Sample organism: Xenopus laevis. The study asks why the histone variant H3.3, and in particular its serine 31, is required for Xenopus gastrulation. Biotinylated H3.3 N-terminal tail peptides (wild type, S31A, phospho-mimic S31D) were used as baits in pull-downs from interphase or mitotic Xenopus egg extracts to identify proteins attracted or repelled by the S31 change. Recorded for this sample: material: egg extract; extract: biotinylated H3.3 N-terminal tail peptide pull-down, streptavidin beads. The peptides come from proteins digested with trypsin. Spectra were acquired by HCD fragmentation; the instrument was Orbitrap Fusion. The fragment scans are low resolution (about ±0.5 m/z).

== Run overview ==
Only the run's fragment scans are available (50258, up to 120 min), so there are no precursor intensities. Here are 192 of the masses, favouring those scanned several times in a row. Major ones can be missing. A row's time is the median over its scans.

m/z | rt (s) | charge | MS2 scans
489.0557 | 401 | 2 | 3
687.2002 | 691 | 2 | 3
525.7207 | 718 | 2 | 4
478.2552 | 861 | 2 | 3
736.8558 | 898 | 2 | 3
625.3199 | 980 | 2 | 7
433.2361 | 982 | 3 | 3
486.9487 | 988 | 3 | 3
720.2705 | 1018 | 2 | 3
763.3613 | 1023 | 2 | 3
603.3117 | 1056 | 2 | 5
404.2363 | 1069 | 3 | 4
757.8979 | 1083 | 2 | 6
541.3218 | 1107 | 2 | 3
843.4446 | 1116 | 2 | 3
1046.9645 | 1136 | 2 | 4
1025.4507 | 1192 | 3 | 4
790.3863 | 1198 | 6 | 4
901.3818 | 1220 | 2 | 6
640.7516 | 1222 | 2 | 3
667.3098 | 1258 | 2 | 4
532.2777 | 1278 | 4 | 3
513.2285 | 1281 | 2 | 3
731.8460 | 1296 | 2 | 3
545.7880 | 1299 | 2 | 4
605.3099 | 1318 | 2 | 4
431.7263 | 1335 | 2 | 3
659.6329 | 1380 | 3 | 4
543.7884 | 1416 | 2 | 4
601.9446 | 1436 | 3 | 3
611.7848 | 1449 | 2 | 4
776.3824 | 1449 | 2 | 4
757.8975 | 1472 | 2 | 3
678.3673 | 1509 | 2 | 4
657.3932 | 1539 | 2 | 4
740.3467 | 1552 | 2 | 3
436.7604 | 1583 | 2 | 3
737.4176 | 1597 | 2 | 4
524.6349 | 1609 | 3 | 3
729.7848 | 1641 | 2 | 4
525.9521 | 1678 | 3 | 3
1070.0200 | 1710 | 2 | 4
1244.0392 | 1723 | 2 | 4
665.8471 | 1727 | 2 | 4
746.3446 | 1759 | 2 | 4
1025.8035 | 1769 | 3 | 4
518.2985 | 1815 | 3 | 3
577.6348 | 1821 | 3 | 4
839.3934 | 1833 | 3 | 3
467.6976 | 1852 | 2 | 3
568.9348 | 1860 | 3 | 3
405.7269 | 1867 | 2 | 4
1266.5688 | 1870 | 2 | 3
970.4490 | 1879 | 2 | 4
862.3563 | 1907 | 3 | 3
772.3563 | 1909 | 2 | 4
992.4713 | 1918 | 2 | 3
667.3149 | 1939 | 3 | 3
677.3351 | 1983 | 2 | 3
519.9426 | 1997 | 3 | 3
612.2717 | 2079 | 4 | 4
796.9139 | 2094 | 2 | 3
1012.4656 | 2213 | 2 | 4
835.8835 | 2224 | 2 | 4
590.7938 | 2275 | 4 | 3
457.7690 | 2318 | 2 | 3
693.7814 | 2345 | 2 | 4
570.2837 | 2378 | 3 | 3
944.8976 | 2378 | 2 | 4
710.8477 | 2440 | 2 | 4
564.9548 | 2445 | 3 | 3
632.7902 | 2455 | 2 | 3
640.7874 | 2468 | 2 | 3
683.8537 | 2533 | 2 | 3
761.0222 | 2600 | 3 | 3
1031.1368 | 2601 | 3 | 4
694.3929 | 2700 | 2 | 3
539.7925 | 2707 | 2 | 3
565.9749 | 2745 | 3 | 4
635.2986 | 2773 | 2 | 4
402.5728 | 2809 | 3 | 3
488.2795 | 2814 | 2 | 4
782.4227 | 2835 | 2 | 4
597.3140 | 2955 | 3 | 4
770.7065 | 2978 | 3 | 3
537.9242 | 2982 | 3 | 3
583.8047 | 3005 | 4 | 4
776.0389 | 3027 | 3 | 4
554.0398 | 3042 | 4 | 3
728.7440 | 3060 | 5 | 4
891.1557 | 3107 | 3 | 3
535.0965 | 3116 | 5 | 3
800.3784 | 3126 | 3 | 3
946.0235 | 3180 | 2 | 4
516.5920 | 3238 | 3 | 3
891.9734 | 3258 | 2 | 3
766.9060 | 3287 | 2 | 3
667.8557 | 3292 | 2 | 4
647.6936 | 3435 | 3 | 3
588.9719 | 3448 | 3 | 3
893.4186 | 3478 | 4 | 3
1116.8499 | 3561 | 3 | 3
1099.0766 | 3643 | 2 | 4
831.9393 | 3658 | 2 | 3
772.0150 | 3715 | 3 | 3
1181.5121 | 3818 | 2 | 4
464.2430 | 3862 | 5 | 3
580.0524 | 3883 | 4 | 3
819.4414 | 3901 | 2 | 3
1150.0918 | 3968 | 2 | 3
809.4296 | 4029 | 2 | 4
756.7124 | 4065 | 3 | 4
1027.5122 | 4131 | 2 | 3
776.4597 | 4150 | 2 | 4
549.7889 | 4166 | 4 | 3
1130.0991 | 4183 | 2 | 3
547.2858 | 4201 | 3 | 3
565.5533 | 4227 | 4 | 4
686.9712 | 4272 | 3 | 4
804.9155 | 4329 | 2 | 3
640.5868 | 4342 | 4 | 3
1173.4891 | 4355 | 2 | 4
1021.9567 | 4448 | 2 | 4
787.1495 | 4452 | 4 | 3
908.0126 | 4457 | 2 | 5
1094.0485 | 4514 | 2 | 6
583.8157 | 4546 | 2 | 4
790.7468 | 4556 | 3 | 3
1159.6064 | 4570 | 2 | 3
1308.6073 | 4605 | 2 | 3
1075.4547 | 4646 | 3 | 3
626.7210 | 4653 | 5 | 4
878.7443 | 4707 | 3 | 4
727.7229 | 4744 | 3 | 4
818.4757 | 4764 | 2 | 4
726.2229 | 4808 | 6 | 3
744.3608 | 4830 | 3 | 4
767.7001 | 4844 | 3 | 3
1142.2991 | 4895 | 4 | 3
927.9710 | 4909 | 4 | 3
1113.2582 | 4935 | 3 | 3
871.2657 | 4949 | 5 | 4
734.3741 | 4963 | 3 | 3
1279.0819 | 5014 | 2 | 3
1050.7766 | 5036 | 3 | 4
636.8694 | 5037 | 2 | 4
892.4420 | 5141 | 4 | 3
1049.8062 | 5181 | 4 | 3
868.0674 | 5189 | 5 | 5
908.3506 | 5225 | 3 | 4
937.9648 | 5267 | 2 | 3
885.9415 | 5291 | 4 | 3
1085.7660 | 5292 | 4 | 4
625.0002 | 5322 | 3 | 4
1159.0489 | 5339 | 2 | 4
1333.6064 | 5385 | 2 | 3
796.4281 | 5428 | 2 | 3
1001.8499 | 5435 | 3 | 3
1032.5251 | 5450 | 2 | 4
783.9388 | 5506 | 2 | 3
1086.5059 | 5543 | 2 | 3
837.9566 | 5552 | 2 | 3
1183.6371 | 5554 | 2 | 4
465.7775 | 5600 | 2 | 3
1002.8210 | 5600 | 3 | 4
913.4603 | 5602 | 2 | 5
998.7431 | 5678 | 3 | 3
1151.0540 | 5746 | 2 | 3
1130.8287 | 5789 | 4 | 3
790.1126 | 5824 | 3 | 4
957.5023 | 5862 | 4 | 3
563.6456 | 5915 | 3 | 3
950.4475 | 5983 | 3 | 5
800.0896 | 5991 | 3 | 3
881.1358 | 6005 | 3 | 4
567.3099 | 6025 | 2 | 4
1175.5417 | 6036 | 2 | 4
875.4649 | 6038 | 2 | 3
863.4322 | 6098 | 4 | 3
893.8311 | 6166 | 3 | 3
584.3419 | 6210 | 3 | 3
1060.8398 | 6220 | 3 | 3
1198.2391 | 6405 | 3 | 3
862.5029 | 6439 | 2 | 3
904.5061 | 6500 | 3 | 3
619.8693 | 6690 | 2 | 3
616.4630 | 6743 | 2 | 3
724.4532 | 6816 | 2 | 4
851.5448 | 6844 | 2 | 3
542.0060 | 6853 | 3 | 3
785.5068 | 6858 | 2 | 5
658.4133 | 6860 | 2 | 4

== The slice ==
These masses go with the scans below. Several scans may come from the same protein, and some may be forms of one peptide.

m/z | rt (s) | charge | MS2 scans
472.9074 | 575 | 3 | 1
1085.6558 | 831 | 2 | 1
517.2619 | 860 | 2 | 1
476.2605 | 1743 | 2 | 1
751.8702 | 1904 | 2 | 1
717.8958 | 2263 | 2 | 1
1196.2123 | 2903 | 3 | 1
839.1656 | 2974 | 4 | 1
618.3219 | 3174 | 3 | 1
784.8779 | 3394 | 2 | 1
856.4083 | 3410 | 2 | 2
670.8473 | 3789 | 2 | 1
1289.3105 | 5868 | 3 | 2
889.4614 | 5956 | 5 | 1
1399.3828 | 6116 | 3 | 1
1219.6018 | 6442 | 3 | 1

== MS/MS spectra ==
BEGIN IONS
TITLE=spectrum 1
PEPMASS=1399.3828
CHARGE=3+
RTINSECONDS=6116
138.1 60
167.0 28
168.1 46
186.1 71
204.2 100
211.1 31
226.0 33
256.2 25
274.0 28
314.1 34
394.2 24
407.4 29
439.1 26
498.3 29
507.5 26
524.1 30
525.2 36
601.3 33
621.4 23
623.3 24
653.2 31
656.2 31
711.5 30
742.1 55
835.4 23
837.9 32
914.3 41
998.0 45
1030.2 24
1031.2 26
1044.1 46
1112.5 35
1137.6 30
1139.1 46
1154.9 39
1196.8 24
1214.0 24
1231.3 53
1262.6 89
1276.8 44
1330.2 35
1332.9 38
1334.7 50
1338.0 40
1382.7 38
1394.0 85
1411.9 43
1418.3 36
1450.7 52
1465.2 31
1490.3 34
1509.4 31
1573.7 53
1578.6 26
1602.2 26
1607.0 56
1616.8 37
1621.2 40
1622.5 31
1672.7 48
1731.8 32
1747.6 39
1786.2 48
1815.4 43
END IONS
Interpreted peaks: no ion series assigned
Putative IDs: not identified

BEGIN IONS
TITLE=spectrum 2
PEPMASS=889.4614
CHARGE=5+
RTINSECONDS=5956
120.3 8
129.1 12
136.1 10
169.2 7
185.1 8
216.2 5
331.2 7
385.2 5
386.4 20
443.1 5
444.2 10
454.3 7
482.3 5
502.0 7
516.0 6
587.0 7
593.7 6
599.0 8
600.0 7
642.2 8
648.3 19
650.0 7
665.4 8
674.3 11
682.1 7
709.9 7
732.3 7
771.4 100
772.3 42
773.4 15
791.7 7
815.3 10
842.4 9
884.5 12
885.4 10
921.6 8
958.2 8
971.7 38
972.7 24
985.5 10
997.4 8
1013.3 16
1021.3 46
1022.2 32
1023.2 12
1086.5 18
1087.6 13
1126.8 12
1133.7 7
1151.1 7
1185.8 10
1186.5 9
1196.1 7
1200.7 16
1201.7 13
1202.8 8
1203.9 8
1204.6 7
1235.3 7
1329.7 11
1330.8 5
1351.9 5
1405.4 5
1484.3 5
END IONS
Interpreted peaks: immonium Y (136.1) | b(5)^2+ (331.2) | y(3)-H2O (385.2) | y(7)^2+ (386.4) | b(9)^2+ (593.7) | y(6) (674.3) | y(7) (771.4) | y(7) isotope (772.3) | b(13)^2+ (815.3) | y(8) (884.5) | b(7) (921.6) | b(16)^2+ (971.7) | y(9) (985.5) | b(17)^2+ (1021.3) | y(10) (1086.5) | y(10) isotope (1087.6) | b(20)^2+ (1126.8) | b(9) (1186.5) | b(25)-H2O^2+ (1405.4)
Putative IDs:
- LYDRLFLHKTPEDPSEVPGGFLSDLNTN(+0.98)SLTTIPSALVER - 0.10
- LYDRLFLHKTPEDPSEVPGGFLSDLNTNSLTTIPSALVER at M+1 - 0.10
- LYDRLFLHKTPEDPSEVPGGFLSDLN(+0.98)TNSLTTIPSALVER - 0.10
- something else - 0.70

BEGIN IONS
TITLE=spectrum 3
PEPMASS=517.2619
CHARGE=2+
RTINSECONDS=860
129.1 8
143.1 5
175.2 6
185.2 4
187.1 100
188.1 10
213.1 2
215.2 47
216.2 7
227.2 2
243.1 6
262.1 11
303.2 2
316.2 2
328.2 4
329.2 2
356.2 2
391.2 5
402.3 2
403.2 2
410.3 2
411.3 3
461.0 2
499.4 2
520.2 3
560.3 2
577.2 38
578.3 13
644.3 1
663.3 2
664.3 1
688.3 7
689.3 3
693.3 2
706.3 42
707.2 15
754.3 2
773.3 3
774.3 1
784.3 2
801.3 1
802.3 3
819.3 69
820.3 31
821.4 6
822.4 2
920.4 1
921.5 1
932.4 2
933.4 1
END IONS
Interpreted peaks: y(1) (175.2) | a(2) (187.1) | b(2) (215.2) | y(2) (262.1) | b(3) (328.2) | y(3) (391.2) | y(7)^2+ (410.3) | y(4) (520.2) | y(5)-NH3 (560.3) | y(5) (577.2) | y(5) isotope (578.3) | y(6)-H2O (688.3) | y(6) (706.3) | y(6) isotope (707.2) | y(7)-H2O (801.3) | y(7)-NH3 (802.3) | y(7) (819.3) | y(7) isotope (820.3) | y(8) (932.4) | y(8) isotope (933.4)
Putative IDs:
- TLLEGEESR - 0.99

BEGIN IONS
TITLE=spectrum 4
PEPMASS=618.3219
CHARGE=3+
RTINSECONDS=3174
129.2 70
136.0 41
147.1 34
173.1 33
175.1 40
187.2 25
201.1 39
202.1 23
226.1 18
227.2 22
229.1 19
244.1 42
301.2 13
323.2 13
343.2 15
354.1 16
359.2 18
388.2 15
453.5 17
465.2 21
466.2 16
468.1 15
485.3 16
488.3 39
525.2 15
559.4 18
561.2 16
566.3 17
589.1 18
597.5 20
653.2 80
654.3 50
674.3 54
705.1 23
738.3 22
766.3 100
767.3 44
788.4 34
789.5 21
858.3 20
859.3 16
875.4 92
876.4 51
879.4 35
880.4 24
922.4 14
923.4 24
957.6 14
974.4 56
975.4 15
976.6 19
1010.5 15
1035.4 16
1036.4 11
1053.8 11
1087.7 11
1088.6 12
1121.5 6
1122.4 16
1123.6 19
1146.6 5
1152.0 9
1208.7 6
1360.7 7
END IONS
Interpreted peaks: y(1) (175.1) | y(3)^2+ (201.1) | b(4) (468.1) | y(4) (488.3) | b(5) (525.2) | b(7) (653.2) | y(6) (674.3) | a(8) (738.3) | b(8) (766.3) | b(8) isotope (767.3) | y(7) (788.4) | y(7) isotope (789.5) | y(8) (875.4) | y(8) isotope (876.4) | b(9) (879.4) | b(9) isotope (880.4) | y(9) (974.4) | y(9) isotope (975.4) | y(10) (1087.7) | a(13) (1208.7)
Putative IDs:
- DHSQGAGIIVSNGESILR - 0.99

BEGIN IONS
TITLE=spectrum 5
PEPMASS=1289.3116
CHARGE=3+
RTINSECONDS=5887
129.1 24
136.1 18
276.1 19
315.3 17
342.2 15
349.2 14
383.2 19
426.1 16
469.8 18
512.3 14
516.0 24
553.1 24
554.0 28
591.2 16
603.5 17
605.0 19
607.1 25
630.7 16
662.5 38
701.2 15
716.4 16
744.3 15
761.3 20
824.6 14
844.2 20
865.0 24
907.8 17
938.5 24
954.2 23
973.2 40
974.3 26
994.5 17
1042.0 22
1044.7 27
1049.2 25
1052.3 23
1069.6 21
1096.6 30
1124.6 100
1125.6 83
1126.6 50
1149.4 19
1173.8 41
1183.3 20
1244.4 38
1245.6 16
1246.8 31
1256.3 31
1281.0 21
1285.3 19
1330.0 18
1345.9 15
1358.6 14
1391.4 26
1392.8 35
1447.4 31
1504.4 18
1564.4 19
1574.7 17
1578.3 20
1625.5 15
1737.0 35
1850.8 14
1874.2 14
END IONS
Interpreted peaks: no ion series assigned
Putative IDs: none found

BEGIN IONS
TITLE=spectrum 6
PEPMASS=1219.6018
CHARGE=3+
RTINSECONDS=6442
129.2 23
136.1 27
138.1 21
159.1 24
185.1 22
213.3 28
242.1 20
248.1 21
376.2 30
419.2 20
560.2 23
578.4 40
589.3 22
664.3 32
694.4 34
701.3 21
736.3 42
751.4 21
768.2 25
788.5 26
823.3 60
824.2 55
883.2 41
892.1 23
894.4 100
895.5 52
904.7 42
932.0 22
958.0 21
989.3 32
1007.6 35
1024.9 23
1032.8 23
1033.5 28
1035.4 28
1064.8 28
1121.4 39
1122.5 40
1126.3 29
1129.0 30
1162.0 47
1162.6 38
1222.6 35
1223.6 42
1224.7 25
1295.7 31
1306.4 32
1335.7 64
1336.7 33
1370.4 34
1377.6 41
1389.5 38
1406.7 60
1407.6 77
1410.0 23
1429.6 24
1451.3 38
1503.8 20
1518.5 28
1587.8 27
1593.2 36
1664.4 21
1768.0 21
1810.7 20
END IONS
Interpreted peaks: y(1)-H2O (129.2) | immonium Y (136.1) | immonium W (159.1) | a(2) (185.1) | b(2) (213.3) | y(2) (248.1) | y(3) (376.2) | y(5)-H2O (560.2) | y(5) (578.4) | y(7) (736.3) | y(8) (823.3) | y(9) (894.4) | y(9) isotope (895.5) | b(8) (989.3) | y(10) (1007.6) | b(18)^2+ (1033.5) | y(11) (1121.4) | b(19)^2+ (1126.3) | b(20)^2+ (1162.0) | y(12) (1222.6) | y(13) (1335.7) | y(13) isotope (1336.7) | y(14) (1406.7) | b(13) (1518.5)
Putative IDs:
- LVEFLSYHNNSTLQFEAAWALTNIASGTSDQTK - 0.99

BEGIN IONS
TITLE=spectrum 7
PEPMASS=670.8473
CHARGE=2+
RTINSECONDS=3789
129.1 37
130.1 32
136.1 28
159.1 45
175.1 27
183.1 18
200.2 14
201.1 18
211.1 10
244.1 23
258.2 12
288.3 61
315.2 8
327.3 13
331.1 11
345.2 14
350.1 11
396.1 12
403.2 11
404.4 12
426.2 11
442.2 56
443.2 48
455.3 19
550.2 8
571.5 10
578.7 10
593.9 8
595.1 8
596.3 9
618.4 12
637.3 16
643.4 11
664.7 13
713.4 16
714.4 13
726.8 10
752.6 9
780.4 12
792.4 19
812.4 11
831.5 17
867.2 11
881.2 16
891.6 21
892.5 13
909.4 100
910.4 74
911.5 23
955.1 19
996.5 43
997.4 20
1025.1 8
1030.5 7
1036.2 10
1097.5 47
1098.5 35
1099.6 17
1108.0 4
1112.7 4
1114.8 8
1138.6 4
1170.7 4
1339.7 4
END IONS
Interpreted peaks: immonium Y (136.1) | y(1) (175.1) | b(3) (244.1) | y(2) (288.3) | b(4) (345.2) | y(3) (403.2) | y(7)^2+ (455.3) | y(4) (550.2) | y(5) (713.4) | y(6) (812.4) | y(7) (909.4) | y(7) isotope (910.4) | y(8) (996.5) | y(8) isotope (997.4) | y(9) (1097.5) | y(9) isotope (1098.5) | a(11) (1138.6)
Putative IDs:
- SGVTSPVYFDLR - 0.99

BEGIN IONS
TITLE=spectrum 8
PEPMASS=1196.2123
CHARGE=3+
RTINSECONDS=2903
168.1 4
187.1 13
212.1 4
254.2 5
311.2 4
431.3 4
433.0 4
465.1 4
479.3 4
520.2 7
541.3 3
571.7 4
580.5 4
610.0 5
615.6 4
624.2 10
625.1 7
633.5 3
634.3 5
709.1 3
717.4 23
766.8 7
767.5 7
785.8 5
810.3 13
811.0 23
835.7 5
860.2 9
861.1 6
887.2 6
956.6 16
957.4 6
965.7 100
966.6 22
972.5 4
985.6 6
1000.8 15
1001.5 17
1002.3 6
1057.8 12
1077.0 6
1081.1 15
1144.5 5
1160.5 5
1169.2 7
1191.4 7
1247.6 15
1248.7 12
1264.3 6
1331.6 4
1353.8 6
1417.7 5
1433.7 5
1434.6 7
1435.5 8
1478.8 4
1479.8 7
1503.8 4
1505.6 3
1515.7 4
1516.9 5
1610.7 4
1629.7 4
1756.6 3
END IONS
Interpreted peaks: a(2) (187.1) | y(6) (520.2) | y(13)^2+ (624.2) | y(15)^2+ or y(8)-NH3 (717.4) | y(17)^2+ (810.3) | y(18)^2+ (860.2) | y(20)-H2O^2+ (956.6) | y(20)^2+ (965.7) | y(10) (972.5) | y(21)^2+ (1000.8) | y(32)-H2O^3+ (1081.1) | b(10)-H2O (1144.5) | y(13) (1247.6) | y(13) isotope (1248.7) | b(13)-H2O (1417.7) | y(15) (1433.7) | b(13) (1435.5) | y(16)-NH3 (1515.7)
Putative IDs:
- TLLEGEESRM(+15.99)SGEC(+47.98)APNVSVSVSTSHTTISGGGSR - 0.85
- something else - 0.15

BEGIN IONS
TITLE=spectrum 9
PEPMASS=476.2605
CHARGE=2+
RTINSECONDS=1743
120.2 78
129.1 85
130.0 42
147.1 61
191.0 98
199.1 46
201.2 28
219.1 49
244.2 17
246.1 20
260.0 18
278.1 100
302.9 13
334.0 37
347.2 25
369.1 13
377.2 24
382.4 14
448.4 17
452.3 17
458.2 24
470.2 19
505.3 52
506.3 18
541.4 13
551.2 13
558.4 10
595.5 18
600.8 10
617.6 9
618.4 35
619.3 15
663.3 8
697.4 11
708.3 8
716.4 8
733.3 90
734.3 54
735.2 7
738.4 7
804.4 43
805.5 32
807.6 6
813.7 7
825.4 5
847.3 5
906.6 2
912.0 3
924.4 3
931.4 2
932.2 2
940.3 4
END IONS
Interpreted peaks: y(1)-H2O (129.1) | y(1) (147.1) | a(2) (191.0) | b(2)-H2O (201.2) | b(2) (219.1) | y(5)-H2O^2+ (244.2) | y(2) (246.1) | b(3) (334.0) | y(3) (347.2) | y(5) (505.3) | y(5) isotope (506.3) | y(6) (618.4) | y(6) isotope (619.3) | y(7)-NH3 (716.4) | y(7) (733.3) | y(7) isotope (734.3) | y(8) (804.4)
Putative IDs:
- FADIGTTVK - 0.99

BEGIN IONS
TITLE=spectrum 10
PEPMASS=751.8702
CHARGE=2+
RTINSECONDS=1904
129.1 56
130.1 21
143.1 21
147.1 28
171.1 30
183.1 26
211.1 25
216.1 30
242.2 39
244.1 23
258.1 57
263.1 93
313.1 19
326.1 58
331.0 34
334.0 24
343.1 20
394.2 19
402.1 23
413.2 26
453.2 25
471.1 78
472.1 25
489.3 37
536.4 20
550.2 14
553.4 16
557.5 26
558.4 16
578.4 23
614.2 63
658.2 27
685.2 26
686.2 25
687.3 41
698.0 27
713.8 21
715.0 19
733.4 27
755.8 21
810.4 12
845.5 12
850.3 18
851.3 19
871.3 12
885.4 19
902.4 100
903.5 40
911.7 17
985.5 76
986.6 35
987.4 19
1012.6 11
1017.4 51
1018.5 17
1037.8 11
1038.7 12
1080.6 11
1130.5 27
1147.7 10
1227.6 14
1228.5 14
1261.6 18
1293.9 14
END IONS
Interpreted peaks: y(1)-H2O (129.1) | y(1) (147.1) | b(2)-H2O (171.1) | b(3)-H2O (258.1) | y(5) (578.4) | y(11)^2+ (614.2) | y(8)-NH3 (885.4) | y(8) (902.4) | y(8) isotope (903.5) | y(9) (1017.4) | y(9) isotope (1018.5) | y(10) (1130.5) | y(11) or b(12) (1227.6)
Putative IDs:
- STSPLDPNLNSTEK - 0.99

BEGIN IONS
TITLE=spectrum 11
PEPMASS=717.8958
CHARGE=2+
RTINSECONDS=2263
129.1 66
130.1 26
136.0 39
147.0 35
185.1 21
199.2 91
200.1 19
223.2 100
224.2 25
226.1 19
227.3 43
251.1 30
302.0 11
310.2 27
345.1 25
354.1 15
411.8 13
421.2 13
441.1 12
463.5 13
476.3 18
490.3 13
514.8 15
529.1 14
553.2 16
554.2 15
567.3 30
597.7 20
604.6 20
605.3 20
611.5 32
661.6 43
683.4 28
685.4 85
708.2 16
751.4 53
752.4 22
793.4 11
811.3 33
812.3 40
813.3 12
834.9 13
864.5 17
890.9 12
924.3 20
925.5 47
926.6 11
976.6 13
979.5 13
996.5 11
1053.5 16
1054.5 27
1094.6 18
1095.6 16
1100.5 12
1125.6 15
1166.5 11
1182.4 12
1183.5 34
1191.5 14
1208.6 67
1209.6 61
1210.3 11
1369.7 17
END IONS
Interpreted peaks: y(1)-H2O (129.1) | immonium Y (136.0) | y(1) (147.0) | a(2) (199.2) | b(2) (227.3) | y(2) (310.2) | y(3)-H2O (421.2) | b(5)-H2O (553.2) | y(4) (567.3) | y(11)^2+ (661.6) | y(6) (751.4) | y(6) isotope (752.4) | y(7) (864.5) | y(8) (979.5) | b(9) (996.5) | y(9) (1094.6) | y(9) isotope (1095.6) | b(10) (1125.6) | y(10) (1208.6) | y(10) isotope (1209.6)
Putative IDs:
- ILNDDIALKEYK - 0.99

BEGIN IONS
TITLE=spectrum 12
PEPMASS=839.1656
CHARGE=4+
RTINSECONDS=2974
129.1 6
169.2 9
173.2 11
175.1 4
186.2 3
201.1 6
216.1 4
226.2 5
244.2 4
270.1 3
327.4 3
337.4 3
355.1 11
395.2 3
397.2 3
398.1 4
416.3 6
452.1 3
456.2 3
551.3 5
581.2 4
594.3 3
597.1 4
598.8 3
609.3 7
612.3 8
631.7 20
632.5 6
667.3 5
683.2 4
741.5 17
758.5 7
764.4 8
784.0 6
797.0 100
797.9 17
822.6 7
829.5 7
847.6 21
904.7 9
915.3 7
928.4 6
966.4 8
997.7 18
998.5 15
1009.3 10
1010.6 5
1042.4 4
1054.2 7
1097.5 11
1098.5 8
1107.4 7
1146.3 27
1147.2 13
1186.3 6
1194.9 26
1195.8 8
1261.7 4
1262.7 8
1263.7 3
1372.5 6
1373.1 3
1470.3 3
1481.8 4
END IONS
Interpreted peaks: a(2) (173.2) | y(1) (175.1) | b(2) (201.1) | b(3)-H2O (270.1) | b(4)-H2O (398.1) | b(4) (416.3) | b(6)-H2O (594.3) | b(6) (612.3) | y(12)^2+ (741.5) | y(20)^3+ (764.4) | y(21)^3+ (797.0) | y(14)^2+ (847.6) | y(15)^2+ (904.7) | b(10) (966.4) | y(17)^2+ (997.7) | y(18)^2+ (1054.2) | y(19)^2+ (1097.5) | y(20)^2+ (1146.3) | y(21)^2+ (1194.9) | y(12) (1481.8)
Putative IDs:
- SLSQPVPAGEPPSLGENPDGLSQEQLEHRER - 0.90

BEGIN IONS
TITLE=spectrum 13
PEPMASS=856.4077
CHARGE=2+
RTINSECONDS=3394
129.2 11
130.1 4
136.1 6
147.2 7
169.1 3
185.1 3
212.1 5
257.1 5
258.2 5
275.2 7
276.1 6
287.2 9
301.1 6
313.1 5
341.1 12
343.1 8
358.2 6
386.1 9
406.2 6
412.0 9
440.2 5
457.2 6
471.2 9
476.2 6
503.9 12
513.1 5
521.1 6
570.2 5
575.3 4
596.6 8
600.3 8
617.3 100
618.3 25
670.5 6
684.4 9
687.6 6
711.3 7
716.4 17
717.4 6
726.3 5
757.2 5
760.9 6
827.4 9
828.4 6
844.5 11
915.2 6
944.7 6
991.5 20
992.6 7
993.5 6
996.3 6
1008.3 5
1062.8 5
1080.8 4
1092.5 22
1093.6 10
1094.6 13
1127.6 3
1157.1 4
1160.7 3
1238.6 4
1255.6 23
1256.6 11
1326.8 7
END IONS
Interpreted peaks: a(2) or y(1)-H2O (129.2) | immonium Y (136.1) | y(1) (147.2) | y(2)-H2O (257.1) | y(2) (275.2) | a(4) (358.2) | b(4) (386.1) | y(3) (406.2) | b(5)-NH3 (440.2) | b(5) (457.2) | y(5)-NH3 (600.3) | y(5) (617.3) | y(5) isotope (618.3) | y(6) (716.4) | y(6) isotope (717.4) | y(7)-NH3 (827.4) | y(7) (844.5) | y(8) (991.5) | y(8) isotope (992.6) | b(9) (996.3) | y(9) (1092.5) | y(9) isotope (1093.6) | y(10)-NH3 (1238.6) | y(10) (1255.6) | y(10) isotope (1256.6) | y(11) (1326.8)
Putative IDs:
- VGNDAYTFQVPNMQK - 0.99

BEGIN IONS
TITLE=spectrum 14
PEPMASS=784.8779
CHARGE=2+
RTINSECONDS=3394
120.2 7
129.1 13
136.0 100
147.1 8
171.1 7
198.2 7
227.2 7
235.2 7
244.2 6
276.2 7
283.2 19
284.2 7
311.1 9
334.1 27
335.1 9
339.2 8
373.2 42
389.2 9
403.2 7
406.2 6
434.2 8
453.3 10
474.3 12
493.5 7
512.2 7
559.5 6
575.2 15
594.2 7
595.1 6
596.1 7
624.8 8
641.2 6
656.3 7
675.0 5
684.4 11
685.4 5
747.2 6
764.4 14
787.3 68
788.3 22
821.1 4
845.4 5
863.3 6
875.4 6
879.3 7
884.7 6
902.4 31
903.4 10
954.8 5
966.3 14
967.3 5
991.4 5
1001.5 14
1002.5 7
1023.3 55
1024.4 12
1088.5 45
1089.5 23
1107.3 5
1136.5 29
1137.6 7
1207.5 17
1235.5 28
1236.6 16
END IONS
Interpreted peaks: y(1)-H2O (129.1) | immonium Y (136.0) | y(1) (147.1) | b(2) (171.1) | y(2) (276.2) | b(3) (334.1) | y(3) (373.2) | a(4) (453.3) | y(4) (474.3) | y(5) (575.2) | b(7)-H2O (764.4) | y(7) (787.3) | y(7) isotope (788.3) | b(8) (879.3) | y(8) (902.4) | y(8) isotope (903.4) | y(9) (1001.5) | y(9) isotope (1002.5) | y(10) (1088.5) | y(10) isotope (1089.5) | y(11) (1235.5) | y(11) isotope (1236.6)
Putative IDs:
- LGYFSVDPDTTPEK - 0.99

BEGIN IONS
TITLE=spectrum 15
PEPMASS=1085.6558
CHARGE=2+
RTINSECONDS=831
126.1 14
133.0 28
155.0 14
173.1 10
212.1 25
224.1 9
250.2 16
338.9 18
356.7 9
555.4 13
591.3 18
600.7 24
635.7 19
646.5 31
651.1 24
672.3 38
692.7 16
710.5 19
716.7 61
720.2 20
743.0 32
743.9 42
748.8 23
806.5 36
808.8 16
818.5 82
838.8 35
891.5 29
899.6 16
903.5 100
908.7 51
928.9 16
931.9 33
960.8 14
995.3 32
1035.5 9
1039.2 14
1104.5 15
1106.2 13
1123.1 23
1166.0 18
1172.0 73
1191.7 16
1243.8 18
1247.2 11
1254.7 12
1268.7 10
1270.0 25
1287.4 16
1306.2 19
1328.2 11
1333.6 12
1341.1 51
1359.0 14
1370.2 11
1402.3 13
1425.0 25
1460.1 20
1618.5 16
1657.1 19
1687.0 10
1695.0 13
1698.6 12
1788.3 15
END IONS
Interpreted peaks: no ion series assigned
Putative IDs: unassigned

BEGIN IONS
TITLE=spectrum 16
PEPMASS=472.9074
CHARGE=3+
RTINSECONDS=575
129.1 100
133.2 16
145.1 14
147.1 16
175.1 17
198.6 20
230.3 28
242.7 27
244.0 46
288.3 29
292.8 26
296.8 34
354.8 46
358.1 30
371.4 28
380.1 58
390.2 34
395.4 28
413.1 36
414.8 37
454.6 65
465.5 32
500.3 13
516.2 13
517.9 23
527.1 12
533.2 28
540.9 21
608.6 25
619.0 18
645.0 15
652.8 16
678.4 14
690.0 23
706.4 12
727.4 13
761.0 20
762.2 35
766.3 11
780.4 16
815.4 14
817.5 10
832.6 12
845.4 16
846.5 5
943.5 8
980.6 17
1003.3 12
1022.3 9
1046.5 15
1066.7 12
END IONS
Interpreted peaks: b(3)^2+ or y(1)-H2O (129.1) | b(8)-H2O^2+ (354.8) | b(4) (358.1) | y(4) (390.2) | b(9)^2+ (414.8) | y(5) (517.9) | y(14)^2+ (645.0) | y(7) (690.0) | y(8) (761.0)
Putative IDs:
- QGATQVAATAQGEGK - 0.90

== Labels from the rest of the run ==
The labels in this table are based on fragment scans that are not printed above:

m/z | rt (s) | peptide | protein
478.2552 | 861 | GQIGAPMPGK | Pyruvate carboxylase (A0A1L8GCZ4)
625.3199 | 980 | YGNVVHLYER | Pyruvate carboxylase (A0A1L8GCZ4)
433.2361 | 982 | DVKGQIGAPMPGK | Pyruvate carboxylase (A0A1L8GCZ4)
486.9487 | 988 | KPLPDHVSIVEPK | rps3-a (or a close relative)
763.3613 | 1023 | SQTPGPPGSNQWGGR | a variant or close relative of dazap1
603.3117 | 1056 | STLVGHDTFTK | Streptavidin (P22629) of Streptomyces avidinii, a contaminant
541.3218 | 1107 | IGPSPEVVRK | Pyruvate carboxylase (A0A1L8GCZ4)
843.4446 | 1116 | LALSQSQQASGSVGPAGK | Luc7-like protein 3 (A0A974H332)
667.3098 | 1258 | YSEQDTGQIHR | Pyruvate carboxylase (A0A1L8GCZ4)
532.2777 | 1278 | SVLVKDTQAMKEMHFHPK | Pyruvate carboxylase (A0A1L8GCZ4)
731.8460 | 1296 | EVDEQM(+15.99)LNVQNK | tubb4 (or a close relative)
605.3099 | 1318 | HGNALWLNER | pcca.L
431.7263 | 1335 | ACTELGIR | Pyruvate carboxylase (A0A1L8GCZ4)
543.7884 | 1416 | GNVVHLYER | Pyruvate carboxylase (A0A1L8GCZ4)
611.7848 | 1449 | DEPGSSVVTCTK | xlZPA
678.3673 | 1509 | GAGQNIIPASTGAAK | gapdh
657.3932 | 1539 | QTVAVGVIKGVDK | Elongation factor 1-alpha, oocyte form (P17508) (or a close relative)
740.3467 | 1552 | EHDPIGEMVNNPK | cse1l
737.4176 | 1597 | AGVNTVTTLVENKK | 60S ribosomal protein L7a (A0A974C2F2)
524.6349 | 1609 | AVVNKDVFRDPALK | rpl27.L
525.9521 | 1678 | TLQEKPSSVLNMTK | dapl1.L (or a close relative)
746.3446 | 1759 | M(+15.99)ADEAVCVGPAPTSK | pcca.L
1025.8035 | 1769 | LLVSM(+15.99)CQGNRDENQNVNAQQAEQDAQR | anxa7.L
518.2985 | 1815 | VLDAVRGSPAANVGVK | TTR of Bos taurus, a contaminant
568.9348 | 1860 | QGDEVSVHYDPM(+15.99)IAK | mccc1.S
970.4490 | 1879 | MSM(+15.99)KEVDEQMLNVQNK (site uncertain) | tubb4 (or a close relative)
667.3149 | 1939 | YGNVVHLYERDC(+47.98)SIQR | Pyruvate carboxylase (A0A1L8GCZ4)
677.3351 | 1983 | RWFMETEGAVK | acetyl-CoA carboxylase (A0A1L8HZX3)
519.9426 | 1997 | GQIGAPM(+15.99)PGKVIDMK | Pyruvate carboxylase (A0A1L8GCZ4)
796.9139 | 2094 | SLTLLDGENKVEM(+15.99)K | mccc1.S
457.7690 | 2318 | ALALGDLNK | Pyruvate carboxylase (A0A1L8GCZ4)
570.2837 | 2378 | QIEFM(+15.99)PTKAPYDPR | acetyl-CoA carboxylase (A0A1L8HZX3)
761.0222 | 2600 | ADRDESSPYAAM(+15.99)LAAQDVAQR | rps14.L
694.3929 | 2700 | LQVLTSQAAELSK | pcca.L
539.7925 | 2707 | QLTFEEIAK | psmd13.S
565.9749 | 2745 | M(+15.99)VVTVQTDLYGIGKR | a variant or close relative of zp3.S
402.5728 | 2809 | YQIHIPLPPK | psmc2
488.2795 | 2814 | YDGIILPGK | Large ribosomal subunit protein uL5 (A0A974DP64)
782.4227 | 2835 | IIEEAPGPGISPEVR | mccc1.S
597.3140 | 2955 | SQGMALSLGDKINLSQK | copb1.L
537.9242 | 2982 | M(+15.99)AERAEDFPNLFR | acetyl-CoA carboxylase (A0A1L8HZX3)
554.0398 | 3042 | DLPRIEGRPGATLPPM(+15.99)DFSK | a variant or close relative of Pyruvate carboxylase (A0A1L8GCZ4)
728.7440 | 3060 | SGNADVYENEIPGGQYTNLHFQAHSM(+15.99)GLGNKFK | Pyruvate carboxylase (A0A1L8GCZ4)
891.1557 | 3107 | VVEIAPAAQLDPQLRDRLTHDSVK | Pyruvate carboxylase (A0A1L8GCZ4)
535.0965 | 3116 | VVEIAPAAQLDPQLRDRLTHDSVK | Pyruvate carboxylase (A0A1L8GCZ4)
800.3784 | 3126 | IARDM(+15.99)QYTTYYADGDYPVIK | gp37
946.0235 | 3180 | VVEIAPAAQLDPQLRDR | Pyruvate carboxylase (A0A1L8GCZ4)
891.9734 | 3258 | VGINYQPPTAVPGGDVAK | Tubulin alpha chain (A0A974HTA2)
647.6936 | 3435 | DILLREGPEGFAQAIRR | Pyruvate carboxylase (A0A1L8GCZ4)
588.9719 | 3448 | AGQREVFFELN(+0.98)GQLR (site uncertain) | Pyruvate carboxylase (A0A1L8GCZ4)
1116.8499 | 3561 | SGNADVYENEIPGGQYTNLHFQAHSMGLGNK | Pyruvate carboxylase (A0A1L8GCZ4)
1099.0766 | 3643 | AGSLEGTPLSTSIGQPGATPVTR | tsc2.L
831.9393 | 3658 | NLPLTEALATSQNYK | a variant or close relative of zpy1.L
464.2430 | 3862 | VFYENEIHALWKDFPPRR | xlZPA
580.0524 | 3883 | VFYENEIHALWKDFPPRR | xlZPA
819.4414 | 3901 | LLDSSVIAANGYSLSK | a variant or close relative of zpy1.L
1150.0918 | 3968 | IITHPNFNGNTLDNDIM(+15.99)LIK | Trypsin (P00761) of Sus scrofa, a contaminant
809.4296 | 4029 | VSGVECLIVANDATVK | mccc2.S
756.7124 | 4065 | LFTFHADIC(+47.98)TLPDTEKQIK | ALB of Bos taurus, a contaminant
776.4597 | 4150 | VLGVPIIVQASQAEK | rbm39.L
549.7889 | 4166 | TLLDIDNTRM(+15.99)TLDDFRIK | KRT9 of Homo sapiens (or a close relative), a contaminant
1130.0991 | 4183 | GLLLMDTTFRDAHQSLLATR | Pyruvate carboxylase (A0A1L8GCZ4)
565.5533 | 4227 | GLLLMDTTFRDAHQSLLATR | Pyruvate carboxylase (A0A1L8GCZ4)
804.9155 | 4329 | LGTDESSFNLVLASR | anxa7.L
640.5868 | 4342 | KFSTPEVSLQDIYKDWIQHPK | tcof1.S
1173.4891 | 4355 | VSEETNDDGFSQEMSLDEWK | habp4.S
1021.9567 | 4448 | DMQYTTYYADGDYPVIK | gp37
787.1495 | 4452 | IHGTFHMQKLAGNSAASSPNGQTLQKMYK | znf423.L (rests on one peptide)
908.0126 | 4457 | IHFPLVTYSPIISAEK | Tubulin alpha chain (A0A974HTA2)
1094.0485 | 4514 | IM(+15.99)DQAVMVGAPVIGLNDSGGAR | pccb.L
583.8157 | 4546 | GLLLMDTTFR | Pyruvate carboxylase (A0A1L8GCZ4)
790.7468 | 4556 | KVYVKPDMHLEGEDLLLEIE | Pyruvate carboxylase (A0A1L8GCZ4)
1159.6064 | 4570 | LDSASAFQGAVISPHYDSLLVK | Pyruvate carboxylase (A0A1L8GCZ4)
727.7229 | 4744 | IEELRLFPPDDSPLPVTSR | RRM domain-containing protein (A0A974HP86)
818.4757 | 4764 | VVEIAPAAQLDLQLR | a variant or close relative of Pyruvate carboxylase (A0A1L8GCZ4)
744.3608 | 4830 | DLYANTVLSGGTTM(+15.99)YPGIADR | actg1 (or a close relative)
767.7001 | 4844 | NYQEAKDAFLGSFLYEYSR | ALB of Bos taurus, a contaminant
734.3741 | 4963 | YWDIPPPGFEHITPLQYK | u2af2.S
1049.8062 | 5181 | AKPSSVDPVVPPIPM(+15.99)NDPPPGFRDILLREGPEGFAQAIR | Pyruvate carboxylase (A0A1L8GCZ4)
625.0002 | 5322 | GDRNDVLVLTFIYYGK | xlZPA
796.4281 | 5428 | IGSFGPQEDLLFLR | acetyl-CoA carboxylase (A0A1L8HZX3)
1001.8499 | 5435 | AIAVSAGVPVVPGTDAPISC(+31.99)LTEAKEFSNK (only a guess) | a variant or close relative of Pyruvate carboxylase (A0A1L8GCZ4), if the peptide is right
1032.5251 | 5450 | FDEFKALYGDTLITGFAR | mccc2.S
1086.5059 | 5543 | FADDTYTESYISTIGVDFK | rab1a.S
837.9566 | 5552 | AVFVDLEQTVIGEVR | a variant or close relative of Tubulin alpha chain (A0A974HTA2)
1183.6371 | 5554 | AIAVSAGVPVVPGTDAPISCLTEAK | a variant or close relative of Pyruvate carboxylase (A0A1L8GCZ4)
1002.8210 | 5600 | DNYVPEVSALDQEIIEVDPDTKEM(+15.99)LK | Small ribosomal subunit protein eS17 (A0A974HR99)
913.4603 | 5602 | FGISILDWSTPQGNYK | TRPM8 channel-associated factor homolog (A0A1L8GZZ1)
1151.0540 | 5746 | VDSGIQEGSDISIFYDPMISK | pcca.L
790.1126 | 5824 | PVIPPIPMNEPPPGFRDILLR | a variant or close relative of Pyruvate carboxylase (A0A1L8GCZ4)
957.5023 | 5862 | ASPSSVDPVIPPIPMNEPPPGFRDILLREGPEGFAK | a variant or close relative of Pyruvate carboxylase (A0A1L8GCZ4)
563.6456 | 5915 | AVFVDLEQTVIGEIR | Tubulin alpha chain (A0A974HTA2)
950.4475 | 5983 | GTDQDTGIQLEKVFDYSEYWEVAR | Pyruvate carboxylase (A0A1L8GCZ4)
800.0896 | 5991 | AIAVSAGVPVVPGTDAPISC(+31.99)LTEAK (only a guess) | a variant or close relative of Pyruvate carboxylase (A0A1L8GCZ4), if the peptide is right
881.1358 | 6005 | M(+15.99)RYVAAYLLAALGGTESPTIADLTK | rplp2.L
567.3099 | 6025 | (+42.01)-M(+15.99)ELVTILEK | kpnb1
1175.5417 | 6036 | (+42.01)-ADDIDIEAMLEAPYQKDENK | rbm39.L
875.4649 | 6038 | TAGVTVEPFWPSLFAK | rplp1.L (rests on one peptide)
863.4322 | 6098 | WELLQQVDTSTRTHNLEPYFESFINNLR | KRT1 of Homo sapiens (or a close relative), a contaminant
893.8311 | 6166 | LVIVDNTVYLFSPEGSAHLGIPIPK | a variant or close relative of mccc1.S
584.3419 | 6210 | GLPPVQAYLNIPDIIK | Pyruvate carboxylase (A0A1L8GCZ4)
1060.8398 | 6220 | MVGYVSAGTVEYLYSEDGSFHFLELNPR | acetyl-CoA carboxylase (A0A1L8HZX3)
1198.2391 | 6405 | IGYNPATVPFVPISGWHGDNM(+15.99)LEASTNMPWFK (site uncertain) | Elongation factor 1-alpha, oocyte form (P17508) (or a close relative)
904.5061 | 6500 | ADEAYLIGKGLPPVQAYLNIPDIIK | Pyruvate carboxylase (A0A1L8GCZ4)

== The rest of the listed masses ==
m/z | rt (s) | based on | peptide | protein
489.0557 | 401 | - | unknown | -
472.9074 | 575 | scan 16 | QGATQVAATAQGEGK | ybx2-a
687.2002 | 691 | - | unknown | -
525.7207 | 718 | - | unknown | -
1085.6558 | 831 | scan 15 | unknown | -
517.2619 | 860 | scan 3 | TLLEGEESR | KRT1 of Homo sapiens (or a close relative), a contaminant
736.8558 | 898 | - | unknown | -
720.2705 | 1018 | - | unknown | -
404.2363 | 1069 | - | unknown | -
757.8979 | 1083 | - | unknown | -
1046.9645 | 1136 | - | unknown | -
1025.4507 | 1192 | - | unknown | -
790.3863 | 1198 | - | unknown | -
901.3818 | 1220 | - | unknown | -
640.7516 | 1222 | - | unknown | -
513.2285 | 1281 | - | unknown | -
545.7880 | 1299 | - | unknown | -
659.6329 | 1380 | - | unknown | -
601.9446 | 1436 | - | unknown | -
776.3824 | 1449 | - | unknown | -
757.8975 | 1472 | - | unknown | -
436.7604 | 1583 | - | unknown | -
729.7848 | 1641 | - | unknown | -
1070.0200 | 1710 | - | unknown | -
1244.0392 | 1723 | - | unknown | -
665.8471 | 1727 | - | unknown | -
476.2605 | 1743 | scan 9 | FADIGTTVK | umps.L
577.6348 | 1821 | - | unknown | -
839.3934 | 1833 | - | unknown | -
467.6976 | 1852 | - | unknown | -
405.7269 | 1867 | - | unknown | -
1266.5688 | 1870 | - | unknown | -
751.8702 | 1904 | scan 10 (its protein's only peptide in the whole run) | STSPLDPNLNSTEK | ppp3cb.L (rests on one peptide)
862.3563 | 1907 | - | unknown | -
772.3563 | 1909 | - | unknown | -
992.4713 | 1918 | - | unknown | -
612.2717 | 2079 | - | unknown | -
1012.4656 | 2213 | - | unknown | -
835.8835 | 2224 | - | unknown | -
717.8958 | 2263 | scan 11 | ILNDDIALKEYK | rad23b.L
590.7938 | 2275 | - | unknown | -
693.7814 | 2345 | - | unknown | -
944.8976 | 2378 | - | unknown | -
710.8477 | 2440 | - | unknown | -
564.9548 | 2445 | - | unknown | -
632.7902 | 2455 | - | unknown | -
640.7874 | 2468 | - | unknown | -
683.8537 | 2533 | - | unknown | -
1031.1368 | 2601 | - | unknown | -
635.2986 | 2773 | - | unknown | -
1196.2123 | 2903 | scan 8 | TLLEGEESRM(+15.99)SGEC(+47.98)APNVSVSVSTSHTTISGGGSR | KRT1 of Homo sapiens (or a close relative), a contaminant
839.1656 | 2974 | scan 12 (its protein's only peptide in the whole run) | SLSQPVPAGEPPSLGENPDGLSQEQLEHRER | Bcl9 (rests on one peptide)
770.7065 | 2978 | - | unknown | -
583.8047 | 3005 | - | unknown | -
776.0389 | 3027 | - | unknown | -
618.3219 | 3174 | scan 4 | DHSQGAGIIVSNGESILR | wbp2nl.S (or a close relative)
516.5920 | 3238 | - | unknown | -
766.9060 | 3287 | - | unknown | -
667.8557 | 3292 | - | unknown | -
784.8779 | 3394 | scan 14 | LGYFSVDPDTTPEK | Glutamine--tRNA ligase (A0A974HMJ7)
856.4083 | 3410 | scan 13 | VGNDAYTFQVPNMQK | kpna2
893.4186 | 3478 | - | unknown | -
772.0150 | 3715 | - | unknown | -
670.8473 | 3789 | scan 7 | SGVTSPVYFDLR | umps.L
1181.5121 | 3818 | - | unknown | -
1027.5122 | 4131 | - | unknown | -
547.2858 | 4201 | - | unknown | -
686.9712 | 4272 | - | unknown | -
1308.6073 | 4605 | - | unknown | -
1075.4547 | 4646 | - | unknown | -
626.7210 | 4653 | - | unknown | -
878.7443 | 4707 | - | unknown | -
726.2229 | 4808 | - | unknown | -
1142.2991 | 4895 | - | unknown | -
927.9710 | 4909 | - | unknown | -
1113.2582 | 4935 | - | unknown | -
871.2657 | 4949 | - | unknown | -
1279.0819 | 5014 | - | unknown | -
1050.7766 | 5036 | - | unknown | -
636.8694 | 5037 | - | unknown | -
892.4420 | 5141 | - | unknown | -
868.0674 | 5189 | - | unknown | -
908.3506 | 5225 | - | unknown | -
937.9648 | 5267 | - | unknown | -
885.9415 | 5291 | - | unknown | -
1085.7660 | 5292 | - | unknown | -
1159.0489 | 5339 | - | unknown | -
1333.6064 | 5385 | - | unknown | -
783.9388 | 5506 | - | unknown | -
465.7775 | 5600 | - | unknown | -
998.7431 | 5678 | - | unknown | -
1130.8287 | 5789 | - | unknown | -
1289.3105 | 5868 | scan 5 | unknown | -
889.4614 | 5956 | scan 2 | LYDRLFLHKTPEDPSEVPGGFLSDLNTN(+0.98)SLTTIPSALVER (only a guess) | Glutamine--tRNA ligase (A0A974HMJ7), if the peptide is right
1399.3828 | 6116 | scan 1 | unknown | -
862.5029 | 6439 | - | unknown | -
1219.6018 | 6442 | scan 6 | LVEFLSYHNNSTLQFEAAWALTNIASGTSDQTK | kpna2
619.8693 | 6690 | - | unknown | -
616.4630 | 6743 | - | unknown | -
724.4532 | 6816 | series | probably a PEG-type polymer or detergent, in a series 44.026 Da apart in neutral mass | -
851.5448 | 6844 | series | probably a PEG-type polymer or detergent, in a series 44.026 Da apart in neutral mass | -
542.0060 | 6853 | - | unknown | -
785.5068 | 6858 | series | probably a PEG-type polymer or detergent, in a series 44.026 Da apart in neutral mass | -
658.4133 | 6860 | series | probably a PEG-type polymer or detergent, in a series 44.026 Da apart in neutral mass | -

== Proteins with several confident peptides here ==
- Scans 3 and 8: 2 peptides of Keratin, type II cytoskeletal 1 (KRT1, P04264, Homo sapiens), a common contaminant. These scans cover residues 484-518 of its 644 residues.
- Scans 6 and 13: 2 peptides of Importin subunit alpha-1 (kpna2, P52171). These scans cover residues 121-153 and 504-518 of its 523 residues.
- Scans 7 and 9: 2 peptides of Uridine 5'-monophosphate synthase (umps.L, Q640C3). These scans cover residues 26-37 and 303-311 of its 473 residues.